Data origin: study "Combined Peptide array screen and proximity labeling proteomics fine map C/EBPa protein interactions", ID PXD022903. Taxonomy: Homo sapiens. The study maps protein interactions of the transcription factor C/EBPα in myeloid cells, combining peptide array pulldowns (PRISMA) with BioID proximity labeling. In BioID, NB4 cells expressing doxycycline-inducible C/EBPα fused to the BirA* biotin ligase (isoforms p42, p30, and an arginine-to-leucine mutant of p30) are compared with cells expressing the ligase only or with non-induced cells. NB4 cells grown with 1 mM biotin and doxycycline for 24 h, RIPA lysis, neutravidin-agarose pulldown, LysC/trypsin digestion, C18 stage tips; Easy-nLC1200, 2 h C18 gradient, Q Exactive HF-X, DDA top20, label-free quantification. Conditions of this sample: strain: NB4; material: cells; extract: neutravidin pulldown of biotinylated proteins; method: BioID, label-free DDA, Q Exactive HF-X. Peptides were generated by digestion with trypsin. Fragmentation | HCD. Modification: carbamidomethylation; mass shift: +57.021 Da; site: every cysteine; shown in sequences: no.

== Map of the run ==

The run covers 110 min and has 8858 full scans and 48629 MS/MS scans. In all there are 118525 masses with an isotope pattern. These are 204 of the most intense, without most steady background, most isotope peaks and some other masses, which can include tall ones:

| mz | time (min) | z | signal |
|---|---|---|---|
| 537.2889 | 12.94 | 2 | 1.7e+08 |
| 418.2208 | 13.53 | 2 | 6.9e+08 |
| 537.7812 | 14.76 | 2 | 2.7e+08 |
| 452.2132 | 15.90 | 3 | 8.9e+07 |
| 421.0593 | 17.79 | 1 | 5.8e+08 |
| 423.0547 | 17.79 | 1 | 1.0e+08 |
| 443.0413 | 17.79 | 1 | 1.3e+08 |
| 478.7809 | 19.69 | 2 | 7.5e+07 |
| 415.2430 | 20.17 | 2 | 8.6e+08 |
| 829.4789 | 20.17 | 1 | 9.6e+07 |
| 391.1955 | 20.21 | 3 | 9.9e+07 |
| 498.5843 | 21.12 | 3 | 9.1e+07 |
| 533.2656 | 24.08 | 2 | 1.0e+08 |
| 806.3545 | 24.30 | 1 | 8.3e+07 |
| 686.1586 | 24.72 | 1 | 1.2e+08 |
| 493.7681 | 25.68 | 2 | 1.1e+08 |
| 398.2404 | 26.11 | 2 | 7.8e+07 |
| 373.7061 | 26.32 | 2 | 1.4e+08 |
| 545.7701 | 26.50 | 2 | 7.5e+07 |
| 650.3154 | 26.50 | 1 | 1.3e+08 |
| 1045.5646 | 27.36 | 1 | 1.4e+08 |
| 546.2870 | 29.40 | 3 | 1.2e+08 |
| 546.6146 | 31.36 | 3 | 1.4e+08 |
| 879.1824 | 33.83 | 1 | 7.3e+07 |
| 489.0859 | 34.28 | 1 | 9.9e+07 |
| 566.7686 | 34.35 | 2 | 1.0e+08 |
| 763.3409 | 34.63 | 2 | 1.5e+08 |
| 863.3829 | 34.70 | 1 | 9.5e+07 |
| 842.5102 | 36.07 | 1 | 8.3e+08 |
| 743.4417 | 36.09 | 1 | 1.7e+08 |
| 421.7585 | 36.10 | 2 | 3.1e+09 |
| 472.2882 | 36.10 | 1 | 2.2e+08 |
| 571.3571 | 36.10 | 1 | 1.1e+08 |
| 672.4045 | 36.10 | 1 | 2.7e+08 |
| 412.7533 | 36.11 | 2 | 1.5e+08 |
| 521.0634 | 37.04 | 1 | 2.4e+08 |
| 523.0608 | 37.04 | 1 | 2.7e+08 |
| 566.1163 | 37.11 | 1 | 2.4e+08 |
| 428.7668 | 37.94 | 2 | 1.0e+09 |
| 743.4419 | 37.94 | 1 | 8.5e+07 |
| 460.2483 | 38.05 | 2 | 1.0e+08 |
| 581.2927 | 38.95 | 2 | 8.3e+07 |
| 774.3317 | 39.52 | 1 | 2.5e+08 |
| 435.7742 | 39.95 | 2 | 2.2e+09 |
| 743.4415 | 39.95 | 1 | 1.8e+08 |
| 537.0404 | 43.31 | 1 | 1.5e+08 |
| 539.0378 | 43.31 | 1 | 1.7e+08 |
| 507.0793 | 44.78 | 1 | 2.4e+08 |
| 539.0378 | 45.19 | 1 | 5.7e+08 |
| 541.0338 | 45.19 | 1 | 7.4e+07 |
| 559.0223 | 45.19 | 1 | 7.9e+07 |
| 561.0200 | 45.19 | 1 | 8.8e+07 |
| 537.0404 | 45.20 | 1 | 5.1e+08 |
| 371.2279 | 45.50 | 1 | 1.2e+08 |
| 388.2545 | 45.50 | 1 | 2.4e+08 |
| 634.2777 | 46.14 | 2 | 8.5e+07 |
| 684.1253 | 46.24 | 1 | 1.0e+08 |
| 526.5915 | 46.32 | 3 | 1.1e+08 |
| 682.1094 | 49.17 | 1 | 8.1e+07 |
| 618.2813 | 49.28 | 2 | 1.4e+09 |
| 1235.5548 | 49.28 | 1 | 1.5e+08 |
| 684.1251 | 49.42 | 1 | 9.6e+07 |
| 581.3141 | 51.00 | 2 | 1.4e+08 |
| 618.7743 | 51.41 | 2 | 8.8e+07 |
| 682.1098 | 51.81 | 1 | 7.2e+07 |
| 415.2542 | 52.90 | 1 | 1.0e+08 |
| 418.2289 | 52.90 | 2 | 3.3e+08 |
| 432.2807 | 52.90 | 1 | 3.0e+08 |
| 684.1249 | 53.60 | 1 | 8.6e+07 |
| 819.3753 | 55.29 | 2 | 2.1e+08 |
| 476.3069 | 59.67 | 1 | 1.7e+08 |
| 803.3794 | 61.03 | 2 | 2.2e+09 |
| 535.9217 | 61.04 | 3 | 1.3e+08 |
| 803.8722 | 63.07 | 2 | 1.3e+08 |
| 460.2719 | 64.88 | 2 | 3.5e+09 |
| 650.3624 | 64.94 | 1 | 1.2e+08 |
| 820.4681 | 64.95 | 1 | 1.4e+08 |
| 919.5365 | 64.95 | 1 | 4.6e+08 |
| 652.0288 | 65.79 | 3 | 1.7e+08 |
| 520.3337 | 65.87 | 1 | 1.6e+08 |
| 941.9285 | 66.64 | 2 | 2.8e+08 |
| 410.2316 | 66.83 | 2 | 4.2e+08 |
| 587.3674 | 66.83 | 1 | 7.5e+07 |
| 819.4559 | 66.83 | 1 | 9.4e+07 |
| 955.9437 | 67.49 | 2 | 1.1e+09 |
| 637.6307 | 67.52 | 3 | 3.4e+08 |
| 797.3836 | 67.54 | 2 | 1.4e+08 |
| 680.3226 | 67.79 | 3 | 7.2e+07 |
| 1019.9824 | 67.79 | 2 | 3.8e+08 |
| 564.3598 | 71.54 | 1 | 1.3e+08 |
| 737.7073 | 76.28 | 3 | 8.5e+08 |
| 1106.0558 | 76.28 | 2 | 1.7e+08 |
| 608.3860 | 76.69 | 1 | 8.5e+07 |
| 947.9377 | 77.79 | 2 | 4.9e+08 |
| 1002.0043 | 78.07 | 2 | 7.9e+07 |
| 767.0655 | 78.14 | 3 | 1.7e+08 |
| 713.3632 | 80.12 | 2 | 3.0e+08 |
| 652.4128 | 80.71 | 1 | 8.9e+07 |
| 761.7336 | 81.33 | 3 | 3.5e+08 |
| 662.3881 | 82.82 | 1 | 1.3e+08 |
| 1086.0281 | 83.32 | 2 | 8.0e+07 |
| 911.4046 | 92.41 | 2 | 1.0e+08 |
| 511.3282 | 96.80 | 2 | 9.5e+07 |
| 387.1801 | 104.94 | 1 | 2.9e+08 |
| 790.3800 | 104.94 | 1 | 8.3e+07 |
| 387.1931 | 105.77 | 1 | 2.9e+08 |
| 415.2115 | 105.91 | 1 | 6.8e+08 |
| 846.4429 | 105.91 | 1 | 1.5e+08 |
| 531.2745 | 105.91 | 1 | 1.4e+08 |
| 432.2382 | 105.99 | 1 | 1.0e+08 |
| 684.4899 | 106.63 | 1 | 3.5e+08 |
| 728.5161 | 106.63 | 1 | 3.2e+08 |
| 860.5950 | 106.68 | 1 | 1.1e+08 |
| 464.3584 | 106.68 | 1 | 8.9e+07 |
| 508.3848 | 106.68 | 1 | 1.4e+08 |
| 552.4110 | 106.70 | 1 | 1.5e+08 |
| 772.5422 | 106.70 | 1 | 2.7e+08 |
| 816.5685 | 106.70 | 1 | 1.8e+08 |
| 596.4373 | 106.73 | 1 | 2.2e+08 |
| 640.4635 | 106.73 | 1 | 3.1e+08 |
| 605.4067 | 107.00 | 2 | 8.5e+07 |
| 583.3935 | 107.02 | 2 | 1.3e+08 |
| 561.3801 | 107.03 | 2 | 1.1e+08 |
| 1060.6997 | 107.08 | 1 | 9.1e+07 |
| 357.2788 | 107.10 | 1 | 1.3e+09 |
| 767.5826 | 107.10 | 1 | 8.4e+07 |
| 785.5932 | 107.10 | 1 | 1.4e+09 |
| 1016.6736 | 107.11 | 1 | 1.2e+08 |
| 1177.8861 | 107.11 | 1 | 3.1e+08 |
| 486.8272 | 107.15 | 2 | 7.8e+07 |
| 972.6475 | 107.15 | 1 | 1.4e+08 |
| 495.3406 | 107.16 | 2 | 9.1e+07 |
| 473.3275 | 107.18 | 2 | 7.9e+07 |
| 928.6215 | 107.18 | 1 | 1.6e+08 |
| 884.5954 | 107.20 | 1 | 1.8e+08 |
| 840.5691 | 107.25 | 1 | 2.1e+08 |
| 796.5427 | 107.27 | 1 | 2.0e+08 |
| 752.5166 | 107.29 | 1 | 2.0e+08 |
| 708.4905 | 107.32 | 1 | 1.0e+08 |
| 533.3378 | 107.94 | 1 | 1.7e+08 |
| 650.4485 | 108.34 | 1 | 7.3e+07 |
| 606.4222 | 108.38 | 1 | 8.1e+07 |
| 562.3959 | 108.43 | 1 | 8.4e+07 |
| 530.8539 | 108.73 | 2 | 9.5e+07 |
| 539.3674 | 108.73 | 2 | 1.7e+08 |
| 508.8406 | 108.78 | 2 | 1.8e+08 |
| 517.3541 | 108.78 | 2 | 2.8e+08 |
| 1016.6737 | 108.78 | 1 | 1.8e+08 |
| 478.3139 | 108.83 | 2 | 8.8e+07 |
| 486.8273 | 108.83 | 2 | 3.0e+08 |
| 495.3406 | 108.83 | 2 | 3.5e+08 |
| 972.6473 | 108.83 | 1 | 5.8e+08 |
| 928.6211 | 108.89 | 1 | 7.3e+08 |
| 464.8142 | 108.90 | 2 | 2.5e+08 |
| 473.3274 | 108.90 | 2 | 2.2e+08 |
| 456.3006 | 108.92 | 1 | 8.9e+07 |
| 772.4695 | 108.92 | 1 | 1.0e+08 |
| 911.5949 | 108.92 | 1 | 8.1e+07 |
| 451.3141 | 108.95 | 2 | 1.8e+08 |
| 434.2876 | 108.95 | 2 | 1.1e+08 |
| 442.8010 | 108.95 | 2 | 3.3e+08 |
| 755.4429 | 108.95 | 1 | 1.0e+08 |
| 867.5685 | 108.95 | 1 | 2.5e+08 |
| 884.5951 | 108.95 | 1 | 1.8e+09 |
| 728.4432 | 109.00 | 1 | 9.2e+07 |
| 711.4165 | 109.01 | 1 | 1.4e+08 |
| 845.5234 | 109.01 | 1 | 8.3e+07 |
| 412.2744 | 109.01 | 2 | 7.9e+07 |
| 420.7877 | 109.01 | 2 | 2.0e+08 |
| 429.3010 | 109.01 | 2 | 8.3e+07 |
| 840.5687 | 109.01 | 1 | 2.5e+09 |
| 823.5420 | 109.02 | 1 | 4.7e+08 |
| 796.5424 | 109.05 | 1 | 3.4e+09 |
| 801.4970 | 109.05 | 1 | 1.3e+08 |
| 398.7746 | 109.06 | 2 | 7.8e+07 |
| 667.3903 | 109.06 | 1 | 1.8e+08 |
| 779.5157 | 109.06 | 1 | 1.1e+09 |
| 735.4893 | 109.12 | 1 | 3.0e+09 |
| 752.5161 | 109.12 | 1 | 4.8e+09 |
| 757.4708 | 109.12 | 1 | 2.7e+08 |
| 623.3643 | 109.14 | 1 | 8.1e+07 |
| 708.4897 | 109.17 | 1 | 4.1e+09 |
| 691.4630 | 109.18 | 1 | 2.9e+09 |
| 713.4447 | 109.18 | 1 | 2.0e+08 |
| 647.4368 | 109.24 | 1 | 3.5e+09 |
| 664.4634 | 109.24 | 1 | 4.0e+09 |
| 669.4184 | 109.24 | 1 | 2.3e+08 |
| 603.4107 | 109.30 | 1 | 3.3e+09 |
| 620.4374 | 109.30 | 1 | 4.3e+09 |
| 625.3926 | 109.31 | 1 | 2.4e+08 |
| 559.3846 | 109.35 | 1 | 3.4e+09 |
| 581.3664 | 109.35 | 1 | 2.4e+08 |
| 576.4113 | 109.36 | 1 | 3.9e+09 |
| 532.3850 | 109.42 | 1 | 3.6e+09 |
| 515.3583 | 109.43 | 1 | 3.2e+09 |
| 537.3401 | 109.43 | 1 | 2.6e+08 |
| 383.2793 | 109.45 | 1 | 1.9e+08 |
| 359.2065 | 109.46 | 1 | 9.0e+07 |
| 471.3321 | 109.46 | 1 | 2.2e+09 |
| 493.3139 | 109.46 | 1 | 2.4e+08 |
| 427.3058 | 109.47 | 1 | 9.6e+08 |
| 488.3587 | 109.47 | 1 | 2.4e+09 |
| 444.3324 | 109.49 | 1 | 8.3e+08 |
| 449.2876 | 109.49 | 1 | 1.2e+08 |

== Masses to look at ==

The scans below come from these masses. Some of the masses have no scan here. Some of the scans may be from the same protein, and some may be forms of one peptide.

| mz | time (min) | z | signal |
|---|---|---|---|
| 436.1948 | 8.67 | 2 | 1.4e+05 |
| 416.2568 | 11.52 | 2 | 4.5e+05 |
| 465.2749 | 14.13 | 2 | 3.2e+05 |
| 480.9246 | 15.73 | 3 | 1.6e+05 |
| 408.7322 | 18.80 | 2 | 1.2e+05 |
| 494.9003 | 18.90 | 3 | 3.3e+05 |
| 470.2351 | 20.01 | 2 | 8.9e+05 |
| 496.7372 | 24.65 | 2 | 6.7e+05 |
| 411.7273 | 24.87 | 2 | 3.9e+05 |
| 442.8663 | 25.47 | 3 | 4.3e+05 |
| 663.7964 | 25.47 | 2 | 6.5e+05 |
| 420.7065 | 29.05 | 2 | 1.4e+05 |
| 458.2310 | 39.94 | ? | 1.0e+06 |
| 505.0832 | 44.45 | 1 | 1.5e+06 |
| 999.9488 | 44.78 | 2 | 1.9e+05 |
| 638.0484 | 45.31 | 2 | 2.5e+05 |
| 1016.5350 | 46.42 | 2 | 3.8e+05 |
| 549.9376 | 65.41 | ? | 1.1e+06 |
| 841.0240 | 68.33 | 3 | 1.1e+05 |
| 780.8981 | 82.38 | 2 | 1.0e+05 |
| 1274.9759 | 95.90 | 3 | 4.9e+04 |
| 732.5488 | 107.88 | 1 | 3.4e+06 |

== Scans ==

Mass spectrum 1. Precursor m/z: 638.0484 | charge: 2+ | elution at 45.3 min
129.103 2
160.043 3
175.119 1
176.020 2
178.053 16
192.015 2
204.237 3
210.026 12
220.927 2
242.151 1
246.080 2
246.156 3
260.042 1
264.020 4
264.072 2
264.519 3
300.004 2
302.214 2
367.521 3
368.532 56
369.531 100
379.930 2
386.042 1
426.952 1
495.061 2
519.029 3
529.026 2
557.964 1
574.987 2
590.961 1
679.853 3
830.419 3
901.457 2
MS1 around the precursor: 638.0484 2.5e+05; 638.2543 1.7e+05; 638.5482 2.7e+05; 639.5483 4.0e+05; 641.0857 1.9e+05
Best match: unidentified

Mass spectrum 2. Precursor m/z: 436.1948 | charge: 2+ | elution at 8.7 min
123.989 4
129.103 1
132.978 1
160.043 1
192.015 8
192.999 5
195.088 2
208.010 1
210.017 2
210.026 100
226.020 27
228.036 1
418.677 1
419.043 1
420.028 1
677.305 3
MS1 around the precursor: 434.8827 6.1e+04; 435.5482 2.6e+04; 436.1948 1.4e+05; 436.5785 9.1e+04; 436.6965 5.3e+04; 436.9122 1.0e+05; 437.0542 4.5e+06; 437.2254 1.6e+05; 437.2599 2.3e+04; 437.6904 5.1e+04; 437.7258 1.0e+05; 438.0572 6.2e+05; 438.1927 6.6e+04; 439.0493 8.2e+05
Best match: GHNCEVR (60%)
Source protein: Heterogeneous nuclear ribonucleoprotein A1 (HNRNPA1, P09651) (or a close relative), if the peptide is right
Fragment ions: 195.09 (b2); 677.31 (y5)

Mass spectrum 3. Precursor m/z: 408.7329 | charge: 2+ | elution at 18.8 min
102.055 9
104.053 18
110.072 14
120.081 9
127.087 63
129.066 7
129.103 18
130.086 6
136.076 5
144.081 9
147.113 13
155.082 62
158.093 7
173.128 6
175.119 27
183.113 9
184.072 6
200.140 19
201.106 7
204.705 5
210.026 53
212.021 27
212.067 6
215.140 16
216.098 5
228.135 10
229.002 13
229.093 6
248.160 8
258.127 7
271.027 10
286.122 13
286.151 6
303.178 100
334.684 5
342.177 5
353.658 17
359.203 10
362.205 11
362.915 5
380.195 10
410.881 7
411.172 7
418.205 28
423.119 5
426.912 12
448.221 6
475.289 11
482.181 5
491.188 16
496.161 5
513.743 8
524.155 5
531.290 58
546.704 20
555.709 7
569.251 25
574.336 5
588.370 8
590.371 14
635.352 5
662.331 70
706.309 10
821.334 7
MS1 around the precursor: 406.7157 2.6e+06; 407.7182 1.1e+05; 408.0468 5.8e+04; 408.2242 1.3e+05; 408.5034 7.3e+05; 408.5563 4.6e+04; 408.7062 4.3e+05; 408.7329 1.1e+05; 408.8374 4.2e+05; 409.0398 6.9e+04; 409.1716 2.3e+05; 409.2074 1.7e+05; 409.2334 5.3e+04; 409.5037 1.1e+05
Best match: NNLLNTK (90%)
Source protein: Protein SCAF11 (SCAF11, Q99590)
Fragment ions: 129.10 (y1-18); 130.09 (y1-17); 147.11 (y1); 212.07 (b2-17); 229.09 (b2); 248.16 (y2); 342.18 (b3); 362.21 (y3); 475.29 (y4); 588.37 (y5)
Likely also present: GPMLDQR, charge 2, m/z 408.71; its peaks: 155.08 (b2); 175.12 (y1); 286.12 (b3); 303.18 (y2); 418.21 (y3); 531.29 (y4); 662.33 (y5)

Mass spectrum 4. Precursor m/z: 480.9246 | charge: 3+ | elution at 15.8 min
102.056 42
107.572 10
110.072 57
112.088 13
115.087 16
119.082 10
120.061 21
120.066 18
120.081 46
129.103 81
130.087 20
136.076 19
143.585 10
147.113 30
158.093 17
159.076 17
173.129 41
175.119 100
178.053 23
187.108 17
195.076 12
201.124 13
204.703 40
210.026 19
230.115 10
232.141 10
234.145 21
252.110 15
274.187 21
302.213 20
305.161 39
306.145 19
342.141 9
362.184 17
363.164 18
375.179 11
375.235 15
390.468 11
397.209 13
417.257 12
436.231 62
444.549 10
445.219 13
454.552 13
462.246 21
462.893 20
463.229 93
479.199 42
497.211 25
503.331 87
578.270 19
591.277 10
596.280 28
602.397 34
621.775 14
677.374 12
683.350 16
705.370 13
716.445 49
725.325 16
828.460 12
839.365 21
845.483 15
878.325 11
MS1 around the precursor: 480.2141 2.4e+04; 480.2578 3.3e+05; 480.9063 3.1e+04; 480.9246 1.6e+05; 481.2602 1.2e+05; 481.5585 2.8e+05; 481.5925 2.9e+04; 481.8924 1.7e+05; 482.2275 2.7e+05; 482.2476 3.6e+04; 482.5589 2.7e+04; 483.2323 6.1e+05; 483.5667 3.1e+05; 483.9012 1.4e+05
Best match: HNSASVENVSLRK (99%)
Source protein: Insulin receptor substrate 2 (IRS2, Q9Y4H2)
Fragment ions: 102.06 (E immonium); 110.07 (H immonium); 112.09 (R-17 immonium); 129.10 (y1-18); 130.09 (y1-17); 147.11 (y1); 252.11 (b2); 363.16 (b7^2); 479.20 (b5-18); 497.21 (b5); 503.33 (y4); 578.27 (b6-18); 596.28 (b6); 602.40 (y5); 716.45 (y6); 725.33 (b7); 828.46 (y7-17); 839.37 (b8); 845.48 (y7)

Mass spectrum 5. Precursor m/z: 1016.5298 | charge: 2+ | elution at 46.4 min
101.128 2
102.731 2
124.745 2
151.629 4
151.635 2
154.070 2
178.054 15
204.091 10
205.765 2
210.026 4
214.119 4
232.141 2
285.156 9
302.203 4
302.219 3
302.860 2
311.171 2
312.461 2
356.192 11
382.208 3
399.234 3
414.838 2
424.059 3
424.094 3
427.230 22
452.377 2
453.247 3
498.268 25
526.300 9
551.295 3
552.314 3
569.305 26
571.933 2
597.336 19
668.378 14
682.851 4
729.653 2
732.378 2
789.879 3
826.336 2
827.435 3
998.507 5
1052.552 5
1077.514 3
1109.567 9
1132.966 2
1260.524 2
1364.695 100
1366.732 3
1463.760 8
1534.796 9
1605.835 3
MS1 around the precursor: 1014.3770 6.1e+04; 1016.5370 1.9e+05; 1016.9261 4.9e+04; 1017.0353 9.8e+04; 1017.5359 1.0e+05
Best match: AAAAAAAAVPSAGPAGPAPTSAAGR (90%)
Source protein: Insulin receptor substrate 2 (IRS2, Q9Y4H2)
Fragment ions: 214.12 (b3); 232.14 (y2); 285.16 (b4); 356.19 (b5); 399.23 (a6); 427.23 (b6); 498.27 (b7); 551.30 (b8-18); 569.31 (b8); 668.38 (b9); 682.85 (y16^2); 732.38 (y17^2); 827.44 (y9); 1052.55 (y12); 1109.57 (y13); 1364.70 (y16); 1463.76 (y17); 1534.80 (y18); 1605.84 (y19)

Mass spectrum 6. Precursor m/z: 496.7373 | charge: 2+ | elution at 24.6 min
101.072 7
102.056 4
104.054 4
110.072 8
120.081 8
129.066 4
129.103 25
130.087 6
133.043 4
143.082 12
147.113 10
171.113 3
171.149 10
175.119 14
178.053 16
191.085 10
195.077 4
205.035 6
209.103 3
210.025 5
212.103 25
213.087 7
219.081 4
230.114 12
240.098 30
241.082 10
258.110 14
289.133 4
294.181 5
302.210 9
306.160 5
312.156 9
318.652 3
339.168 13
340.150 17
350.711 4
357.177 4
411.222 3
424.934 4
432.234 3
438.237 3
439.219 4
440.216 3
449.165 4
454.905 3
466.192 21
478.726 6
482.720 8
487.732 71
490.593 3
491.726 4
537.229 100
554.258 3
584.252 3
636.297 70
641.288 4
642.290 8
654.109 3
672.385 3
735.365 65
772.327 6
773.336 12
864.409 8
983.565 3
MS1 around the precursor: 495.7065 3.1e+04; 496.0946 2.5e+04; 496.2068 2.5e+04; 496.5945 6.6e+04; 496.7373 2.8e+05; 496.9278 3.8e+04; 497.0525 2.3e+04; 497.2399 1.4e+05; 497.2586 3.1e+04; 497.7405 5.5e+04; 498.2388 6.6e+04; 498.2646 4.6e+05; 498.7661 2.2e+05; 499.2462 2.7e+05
Best match: QEVVACMR (99%)
Source protein: SWI/SNF-related matrix-associated actin-dependent regulator of chromatin subfamily A member 2 (SMARCA2, P51531)
Fragment ions: 101.07 (a1); 102.06 (E immonium); 104.05 (M immonium); 133.04 (C(cam) immonium); 171.11 (internal VA); 175.12 (y1); 230.11 (a2); 240.10 (b2-18); 241.08 (b2-17); 258.11 (b2); 289.13 (y2-17); 306.16 (y2); 318.65 (y5^2); 339.17 (b3-18); 340.15 (b3-17); 357.18 (b3); 438.24 (b4-18); 439.22 (b4-17); 449.17 (y3-17); 466.19 (y3); 487.73 (p-18^2); 537.23 (y4); 636.30 (y5); 735.37 (y6); 864.41 (y7)

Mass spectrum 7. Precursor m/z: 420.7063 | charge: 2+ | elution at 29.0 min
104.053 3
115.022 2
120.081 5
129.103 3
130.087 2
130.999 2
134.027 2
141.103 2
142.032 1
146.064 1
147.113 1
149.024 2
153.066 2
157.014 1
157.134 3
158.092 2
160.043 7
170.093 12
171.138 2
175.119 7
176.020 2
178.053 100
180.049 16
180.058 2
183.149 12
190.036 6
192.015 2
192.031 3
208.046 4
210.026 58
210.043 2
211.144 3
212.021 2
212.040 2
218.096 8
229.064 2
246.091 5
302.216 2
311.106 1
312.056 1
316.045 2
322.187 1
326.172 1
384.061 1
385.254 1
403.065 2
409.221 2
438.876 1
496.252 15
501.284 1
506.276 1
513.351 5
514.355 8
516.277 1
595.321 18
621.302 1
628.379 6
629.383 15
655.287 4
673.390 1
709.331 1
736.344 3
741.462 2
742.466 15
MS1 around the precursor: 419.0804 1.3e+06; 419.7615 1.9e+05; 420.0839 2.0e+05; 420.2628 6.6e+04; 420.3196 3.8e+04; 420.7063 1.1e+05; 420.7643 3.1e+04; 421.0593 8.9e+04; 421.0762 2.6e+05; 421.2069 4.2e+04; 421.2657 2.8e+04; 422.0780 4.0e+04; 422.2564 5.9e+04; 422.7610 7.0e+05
Best match: NMVSSFR (99%)
Source protein: E3 SUMO-protein ligase PIAS2 (PIAS2, O75928)
Fragment ions: 104.05 (M immonium); 120.08 (F immonium); 158.09 (y1-17); 175.12 (y1); 218.10 (a2); 229.06 (b2-17); 246.09 (b2); 322.19 (y2); 409.22 (y3); 496.25 (y4); 595.32 (y5); 709.33 (y6-17)

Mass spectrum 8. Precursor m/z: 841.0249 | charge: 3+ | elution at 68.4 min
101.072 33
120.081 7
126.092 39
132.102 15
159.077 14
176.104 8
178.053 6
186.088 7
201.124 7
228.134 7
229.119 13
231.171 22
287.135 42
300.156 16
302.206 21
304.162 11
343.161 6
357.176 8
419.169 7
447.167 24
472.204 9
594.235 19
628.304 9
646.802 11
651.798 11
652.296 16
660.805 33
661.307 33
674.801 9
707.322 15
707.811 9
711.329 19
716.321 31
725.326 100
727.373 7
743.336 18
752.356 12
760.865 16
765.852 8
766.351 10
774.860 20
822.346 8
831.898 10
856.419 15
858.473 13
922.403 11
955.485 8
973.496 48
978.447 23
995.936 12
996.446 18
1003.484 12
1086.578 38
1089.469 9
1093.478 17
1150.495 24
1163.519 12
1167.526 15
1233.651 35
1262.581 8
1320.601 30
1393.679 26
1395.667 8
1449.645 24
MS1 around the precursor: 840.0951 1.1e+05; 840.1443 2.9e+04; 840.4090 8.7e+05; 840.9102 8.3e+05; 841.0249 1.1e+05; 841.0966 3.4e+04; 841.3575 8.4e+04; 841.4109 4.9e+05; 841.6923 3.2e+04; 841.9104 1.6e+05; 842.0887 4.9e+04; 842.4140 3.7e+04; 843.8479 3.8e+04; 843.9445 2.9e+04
Best match: DGGGGGEFYGYMTMDRPLSHCGR as its M+1 isotope (60%)
Source protein: Insulin receptor substrate 2 (IRS2, Q9Y4H2), if the peptide is right
Fragment ions: 120.08 (F immonium); 711.33 (y6-18); 922.40 (y15^2); 995.94 (y16^2); 996.45 (y16^2+i)

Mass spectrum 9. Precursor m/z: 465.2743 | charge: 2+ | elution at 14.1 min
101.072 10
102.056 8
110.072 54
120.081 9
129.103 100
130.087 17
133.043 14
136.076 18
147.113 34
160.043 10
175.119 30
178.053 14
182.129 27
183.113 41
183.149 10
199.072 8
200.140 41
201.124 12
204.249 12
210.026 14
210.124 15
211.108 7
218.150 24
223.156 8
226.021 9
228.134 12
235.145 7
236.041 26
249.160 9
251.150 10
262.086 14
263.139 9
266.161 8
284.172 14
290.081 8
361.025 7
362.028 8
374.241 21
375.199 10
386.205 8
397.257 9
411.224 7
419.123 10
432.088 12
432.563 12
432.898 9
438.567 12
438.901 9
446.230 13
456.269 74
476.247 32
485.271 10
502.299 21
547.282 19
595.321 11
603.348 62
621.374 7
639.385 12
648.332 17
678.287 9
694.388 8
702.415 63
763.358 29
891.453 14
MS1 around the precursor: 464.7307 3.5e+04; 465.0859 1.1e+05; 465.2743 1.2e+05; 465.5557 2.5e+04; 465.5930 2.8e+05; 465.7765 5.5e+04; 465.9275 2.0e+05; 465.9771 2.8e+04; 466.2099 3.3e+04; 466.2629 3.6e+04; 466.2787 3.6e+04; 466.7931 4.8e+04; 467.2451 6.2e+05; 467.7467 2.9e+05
Best match: QVVTQGVAK (99%)
Source protein: YEATS domain-containing protein 2 (YEATS2, Q9ULM3)
Fragment ions: 101.07 (a1); 129.10 (y1-18); 130.09 (y1-17); 147.11 (y1); 200.14 (a2); 201.12 (y2-17); 210.12 (b2-18); 211.11 (b2-17); 218.15 (y2); 228.13 (b2); 374.24 (y4); 386.21 (internal VTQG); 411.22 (b4-17); 456.27 (p-18^2); 485.27 (y5-17); 502.30 (y5); 595.32 (b6-18); 603.35 (y6); 694.39 (b7-18); 702.42 (y7)

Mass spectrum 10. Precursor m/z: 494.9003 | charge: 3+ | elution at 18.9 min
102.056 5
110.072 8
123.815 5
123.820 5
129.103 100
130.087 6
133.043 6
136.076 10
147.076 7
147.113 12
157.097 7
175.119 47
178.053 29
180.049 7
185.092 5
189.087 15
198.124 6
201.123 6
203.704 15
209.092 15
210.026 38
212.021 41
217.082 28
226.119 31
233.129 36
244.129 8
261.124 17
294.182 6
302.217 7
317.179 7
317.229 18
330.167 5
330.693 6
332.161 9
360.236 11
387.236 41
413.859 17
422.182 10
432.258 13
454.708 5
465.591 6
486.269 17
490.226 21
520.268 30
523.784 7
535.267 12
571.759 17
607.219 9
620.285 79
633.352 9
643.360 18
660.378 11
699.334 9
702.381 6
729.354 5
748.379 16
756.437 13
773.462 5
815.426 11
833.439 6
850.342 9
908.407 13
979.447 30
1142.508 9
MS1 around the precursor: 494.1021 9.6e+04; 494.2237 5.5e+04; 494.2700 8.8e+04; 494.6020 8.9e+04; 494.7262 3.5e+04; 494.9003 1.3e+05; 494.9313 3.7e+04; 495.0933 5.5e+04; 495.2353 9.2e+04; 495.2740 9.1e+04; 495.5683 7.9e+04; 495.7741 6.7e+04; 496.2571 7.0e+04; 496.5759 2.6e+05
Best match: DKPYACDICGKR (99%)
Source protein: Zinc finger protein ubi-d4 (DPF2, Q92785)
Fragment ions: 133.04 (C(cam) immonium); 136.08 (Y immonium); 175.12 (y1); 226.12 (b2-18); 244.13 (b2); 317.18 (y5^2); 332.16 (internal PYA); 360.24 (y3); 413.86 (y10^3); 454.71 (y7^2); 490.23 (y8^2); 520.27 (y4); 571.76 (y9^2); 607.22 (internal PYACD); 620.29 (y10^2); 633.35 (y5); 748.38 (y6); 850.34 (b7); 908.41 (y7); 979.45 (y8); 1142.51 (y9)
Likely also present: SEISELRR, charge 2, m/z 495.27; its peaks: 217.08 (b2); 330.17 (b3); 660.38 (y5); 773.46 (y6); 815.43 (b7)

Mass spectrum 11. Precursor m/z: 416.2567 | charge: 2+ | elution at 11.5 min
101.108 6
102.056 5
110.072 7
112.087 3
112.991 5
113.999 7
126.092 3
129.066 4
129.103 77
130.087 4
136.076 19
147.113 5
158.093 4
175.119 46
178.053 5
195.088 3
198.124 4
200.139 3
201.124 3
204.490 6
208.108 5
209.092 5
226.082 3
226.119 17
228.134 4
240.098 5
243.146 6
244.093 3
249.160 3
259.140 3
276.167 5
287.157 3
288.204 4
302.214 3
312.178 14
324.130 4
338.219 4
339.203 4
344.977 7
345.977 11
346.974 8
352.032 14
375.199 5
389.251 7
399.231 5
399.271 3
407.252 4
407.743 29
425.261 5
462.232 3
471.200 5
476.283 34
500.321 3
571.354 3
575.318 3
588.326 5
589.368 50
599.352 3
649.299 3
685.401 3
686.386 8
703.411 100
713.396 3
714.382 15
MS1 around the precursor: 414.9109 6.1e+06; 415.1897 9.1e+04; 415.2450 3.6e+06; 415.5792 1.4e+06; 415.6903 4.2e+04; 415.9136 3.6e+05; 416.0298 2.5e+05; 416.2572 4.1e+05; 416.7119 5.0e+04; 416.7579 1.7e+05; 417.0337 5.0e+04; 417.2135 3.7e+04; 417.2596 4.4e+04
Best match: KNLSLTR (99%)
Source protein: Negative elongation factor A (NELFA, Q9H3P2)
Fragment ions: 101.11 (a1); 112.09 (R-17 immonium); 158.09 (y1-17); 175.12 (y1); 200.14 (internal NL-28); 201.12 (internal LS); 226.12 (b2-17); 228.13 (internal NL); 243.15 (b2); 259.14 (y2-17); 276.17 (y2); 338.22 (b3-18); 339.20 (b3-17); 389.25 (y3); 407.25 (p-18^2); 407.74 (p-17^2); 476.28 (y4); 571.35 (y5-18); 589.37 (y5); 685.40 (y6-18); 686.39 (y6-17); 703.41 (y6)

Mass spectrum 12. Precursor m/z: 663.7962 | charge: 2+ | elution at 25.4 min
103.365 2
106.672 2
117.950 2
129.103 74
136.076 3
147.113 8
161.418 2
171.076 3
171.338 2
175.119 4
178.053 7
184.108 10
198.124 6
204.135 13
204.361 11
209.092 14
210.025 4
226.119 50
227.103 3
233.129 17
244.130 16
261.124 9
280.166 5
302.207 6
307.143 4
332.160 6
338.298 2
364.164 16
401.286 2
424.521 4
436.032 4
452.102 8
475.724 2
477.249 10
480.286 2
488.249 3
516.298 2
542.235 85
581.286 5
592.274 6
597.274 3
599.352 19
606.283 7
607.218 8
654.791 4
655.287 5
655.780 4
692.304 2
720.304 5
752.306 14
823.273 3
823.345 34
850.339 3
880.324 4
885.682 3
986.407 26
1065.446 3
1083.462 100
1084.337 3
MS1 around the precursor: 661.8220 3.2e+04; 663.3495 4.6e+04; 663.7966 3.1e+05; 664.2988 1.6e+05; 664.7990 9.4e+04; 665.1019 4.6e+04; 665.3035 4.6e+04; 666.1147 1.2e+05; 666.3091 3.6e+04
Relative to scan 10, this peptide measures about 156.10 Da lighter. Shared peaks include scan 10's b2 and b7. Moved by the same mass: scan 10's y3 to 204.14 (y2 here), y4 to 364.16 (y3 here), y5 to 477.25 (y4 here), y6 to 592.27 (y5 here), y7 to 752.31 (y6 here).
Best match: DKPYACDICGK (99%)
Source protein: Zinc finger protein ubi-d4 (DPF2, Q92785)
Fragment ions: 129.10 (y1-18); 136.08 (Y immonium); 147.11 (y1); 204.14 (y2); 226.12 (b2-18); 227.10 (b2-17); 233.13 (internal PY-28); 244.13 (b2); 261.12 (internal PY); 332.16 (internal PYA); 364.16 (y3); 477.25 (y4); 542.24 (y9^2); 592.27 (y5); 597.27 (y10-18^2); 606.28 (y10^2); 607.22 (internal PYACD); 654.79 (p-18^2); 655.29 (p-17^2); 720.30 (internal PYACDI); 752.31 (y6); 823.35 (y7); 850.34 (b7); 986.41 (y8); 1065.45 (y9-18); 1083.46 (y9)

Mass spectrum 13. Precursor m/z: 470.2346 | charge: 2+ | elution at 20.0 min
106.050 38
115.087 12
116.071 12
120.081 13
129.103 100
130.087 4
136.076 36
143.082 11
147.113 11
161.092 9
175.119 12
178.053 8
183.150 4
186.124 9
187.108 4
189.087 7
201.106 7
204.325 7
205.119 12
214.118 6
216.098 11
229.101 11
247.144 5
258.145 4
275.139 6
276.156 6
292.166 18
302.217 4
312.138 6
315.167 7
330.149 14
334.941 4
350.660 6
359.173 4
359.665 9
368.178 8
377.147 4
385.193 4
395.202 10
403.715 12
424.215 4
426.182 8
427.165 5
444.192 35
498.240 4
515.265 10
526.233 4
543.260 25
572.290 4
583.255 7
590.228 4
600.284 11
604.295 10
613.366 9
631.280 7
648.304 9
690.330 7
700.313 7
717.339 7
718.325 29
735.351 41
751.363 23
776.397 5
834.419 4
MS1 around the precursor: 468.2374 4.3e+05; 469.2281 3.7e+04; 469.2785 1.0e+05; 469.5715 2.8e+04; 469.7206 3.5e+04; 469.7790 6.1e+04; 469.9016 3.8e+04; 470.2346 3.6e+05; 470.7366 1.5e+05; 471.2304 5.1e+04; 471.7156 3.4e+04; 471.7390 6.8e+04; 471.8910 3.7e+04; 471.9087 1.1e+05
Best match: YKPMTNVS (85%)
Source protein: Negative elongation factor A (NELFA, Q9H3P2)
Fragment ions: 106.05 (y1); 136.08 (Y immonium); 187.11 (y2-18); 205.12 (y2); 275.14 (b2-17); 292.17 (b2); 312.14 (internal PMT-18); 315.17 (internal TNV); 330.15 (internal PMT); 359.17 (b6-18^2); 359.67 (b6-17^2); 368.18 (b6^2); 444.19 (internal PMTN); 543.26 (internal PMTNV); 631.28 (y6-17); 648.30 (y6); 717.34 (b6-18); 718.33 (b6-17); 735.35 (b6); 776.40 (y7); 834.42 (b7)

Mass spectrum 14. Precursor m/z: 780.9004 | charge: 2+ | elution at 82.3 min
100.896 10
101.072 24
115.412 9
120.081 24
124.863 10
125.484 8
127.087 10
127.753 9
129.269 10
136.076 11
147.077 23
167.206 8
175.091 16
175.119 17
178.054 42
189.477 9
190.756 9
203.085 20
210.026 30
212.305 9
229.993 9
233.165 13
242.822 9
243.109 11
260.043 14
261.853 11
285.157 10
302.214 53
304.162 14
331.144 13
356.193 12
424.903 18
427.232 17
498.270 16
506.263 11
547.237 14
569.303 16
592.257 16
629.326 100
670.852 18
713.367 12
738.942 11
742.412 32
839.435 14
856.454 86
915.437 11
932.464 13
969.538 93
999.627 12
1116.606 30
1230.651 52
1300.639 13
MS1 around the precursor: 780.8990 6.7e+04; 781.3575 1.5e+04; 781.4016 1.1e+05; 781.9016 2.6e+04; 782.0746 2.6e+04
Best match: AMQNFLNLPEVER (99%)
Source protein: DNA-binding protein SATB2 (SATB2, Q9UPW6)
Fragment ions: 101.07 (Q immonium); 120.08 (F immonium); 175.09 (a2); 175.12 (y1); 203.09 (b2); 243.11 (internal QN); 304.16 (y2); 331.14 (b3); 592.26 (b5); 629.33 (y5); 670.85 (y11-18^2); 742.41 (y6); 839.44 (y7-17); 856.45 (y7); 915.44 (b8-17); 932.46 (b8); 969.54 (y8); 1116.61 (y9); 1230.65 (y10)

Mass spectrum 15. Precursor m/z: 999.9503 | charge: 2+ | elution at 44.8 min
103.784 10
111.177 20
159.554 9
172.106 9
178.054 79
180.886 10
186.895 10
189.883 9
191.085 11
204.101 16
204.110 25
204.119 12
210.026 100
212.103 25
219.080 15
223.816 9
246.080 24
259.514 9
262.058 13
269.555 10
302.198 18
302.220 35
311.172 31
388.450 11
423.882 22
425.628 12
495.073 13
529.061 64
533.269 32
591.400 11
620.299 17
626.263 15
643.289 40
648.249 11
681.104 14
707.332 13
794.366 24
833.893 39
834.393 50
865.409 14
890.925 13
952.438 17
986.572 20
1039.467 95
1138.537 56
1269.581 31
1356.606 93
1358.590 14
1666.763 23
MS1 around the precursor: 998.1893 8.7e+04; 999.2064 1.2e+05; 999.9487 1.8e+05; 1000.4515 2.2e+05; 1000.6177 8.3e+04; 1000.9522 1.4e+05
Best match: SMNPNVSMVSSASSSPSSSR (99%)
Source protein: DNA-binding protein SATB2 (SATB2, Q9UPW6)
Fragment ions: 191.09 (a2); 212.10 (internal NP); 219.08 (b2); 311.17 (internal PNV); 533.27 (y5); 620.30 (y6); 626.26 (b6-17); 643.29 (b6); 707.33 (y7); 794.37 (y8); 833.89 (y17^2); 834.39 (y17^2+i); 865.41 (y9); 890.93 (y18^2); 952.44 (y10); 1039.47 (y11); 1138.54 (y12); 1269.58 (y13); 1356.61 (y14); 1666.76 (y17)

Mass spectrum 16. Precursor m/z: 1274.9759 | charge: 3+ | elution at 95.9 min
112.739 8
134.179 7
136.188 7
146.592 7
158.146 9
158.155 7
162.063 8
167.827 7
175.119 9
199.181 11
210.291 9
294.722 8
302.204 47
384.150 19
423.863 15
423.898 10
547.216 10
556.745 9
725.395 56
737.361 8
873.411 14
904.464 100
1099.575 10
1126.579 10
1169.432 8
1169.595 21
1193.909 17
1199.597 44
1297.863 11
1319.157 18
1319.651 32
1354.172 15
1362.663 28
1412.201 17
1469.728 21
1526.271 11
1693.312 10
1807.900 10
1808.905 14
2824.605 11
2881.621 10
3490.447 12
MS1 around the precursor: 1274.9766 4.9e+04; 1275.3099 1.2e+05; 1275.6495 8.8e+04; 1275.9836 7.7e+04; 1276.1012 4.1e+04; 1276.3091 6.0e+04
Best match: LLPNGDYLNVSPSDAVTTGTPPDFFSAALHPGGEPLR (60%)
Source protein: Insulin receptor substrate 2 (IRS2, Q9Y4H2), if the peptide is right
Fragment ions: 175.12 (y1); 199.18 (a2); 384.15 (internal PNGD); 547.22 (internal PNGDY); 725.40 (y7); 904.46 (y17^2); 1099.58 (b10); 1169.60 (y23^2); 1319.16 (y26^2); 1319.65 (y26^2+i); 1354.17 (y27-17^2); 1362.66 (y27^2); 1412.20 (y28^2); 1693.31 (y33^2); 1807.90 (y17); 1808.91 (y17+i)

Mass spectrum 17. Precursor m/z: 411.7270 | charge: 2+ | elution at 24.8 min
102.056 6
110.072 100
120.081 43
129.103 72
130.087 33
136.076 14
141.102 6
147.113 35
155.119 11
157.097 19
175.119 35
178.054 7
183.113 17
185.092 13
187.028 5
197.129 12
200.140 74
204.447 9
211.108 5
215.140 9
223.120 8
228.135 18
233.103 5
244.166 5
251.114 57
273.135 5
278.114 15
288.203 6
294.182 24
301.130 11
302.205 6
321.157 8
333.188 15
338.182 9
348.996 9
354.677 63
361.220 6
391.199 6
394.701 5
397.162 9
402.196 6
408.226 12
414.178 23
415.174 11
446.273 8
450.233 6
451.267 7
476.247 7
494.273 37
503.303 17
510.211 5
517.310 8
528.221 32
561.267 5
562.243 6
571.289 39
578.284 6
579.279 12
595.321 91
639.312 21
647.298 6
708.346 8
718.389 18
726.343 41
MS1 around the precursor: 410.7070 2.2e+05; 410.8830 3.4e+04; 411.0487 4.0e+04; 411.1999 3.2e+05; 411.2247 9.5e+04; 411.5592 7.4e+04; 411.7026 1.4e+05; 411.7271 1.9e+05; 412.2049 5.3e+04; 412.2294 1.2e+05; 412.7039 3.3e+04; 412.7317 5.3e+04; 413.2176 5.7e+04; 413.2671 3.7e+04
Best match: NLTGVYR (98%)
Source protein: Insulin receptor substrate 2 (IRS2, Q9Y4H2)
Fragment ions: 136.08 (Y immonium); 175.12 (y1); 200.14 (a2); 211.11 (b2-17); 228.14 (b2); 321.16 (y2-17); 338.18 (y2); 494.27 (y4); 595.32 (y5)

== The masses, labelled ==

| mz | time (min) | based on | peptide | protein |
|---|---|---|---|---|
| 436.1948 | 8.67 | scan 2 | GHNCEVR (uncertain) | HNRNPA1 (or a close relative), if the peptide is right |
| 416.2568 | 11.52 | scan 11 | KNLSLTR | NELFA |
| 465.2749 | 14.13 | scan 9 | QVVTQGVAK | YEATS2 |
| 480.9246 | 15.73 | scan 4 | HNSASVENVSLRK | IRS2 |
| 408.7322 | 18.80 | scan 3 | NNLLNTK | SCAF11 |
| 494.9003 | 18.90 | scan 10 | DKPYACDICGKR | DPF2 |
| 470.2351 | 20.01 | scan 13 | YKPMTNVS | NELFA |
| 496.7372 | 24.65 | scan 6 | QEVVACMR | SMARCA2 |
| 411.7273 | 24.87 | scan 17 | NLTGVYR | IRS2 |
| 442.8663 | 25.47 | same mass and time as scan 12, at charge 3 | DKPYACDICGK | DPF2 |
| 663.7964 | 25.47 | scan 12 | DKPYACDICGK | DPF2 |
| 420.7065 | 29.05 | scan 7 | NMVSSFR | PIAS2 |
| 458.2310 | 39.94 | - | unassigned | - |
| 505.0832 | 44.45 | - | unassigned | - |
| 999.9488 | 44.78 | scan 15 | SMNPNVSMVSSASSSPSSSR | SATB2 |
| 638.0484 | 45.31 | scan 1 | unassigned | - |
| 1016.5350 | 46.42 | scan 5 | AAAAAAAAVPSAGPAGPAPTSAAGR | IRS2 |
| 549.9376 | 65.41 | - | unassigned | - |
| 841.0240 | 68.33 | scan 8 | DGGGGGEFYGYMTMDRPLSHCGR as its M+1 isotope (uncertain) | IRS2, if the peptide is right |
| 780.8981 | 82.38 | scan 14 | AMQNFLNLPEVER | SATB2 |
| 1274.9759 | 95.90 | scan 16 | LLPNGDYLNVSPSDAVTTGTPPDFFSAALHPGGEPLR (uncertain) | IRS2, if the peptide is right |
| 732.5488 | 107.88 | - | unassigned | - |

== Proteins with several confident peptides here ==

- Scans 4, 5 and 17: 3 peptides of Insulin receptor substrate 2 (IRS2, Q9Y4H2). These scans cover residues 212-218, 694-718 and 1172-1184 of its 1338 residues. Scans 8 and 16 may belong here too.
- Scans 10 and 12: 2 peptides of Zinc finger protein ubi-d4 (DPF2, Q92785). These scans cover residues 206-217 of its 391 residues.
- Scans 11 and 13: 2 peptides of Negative elongation factor A (NELFA, Q9H3P2). These scans cover residues 429-435 and 521-528 of its 528 residues.
- Scans 14 and 15: 2 peptides of DNA-binding protein SATB2 (SATB2, Q9UPW6). These scans cover residues 417-429 and 440-459 of its 733 residues.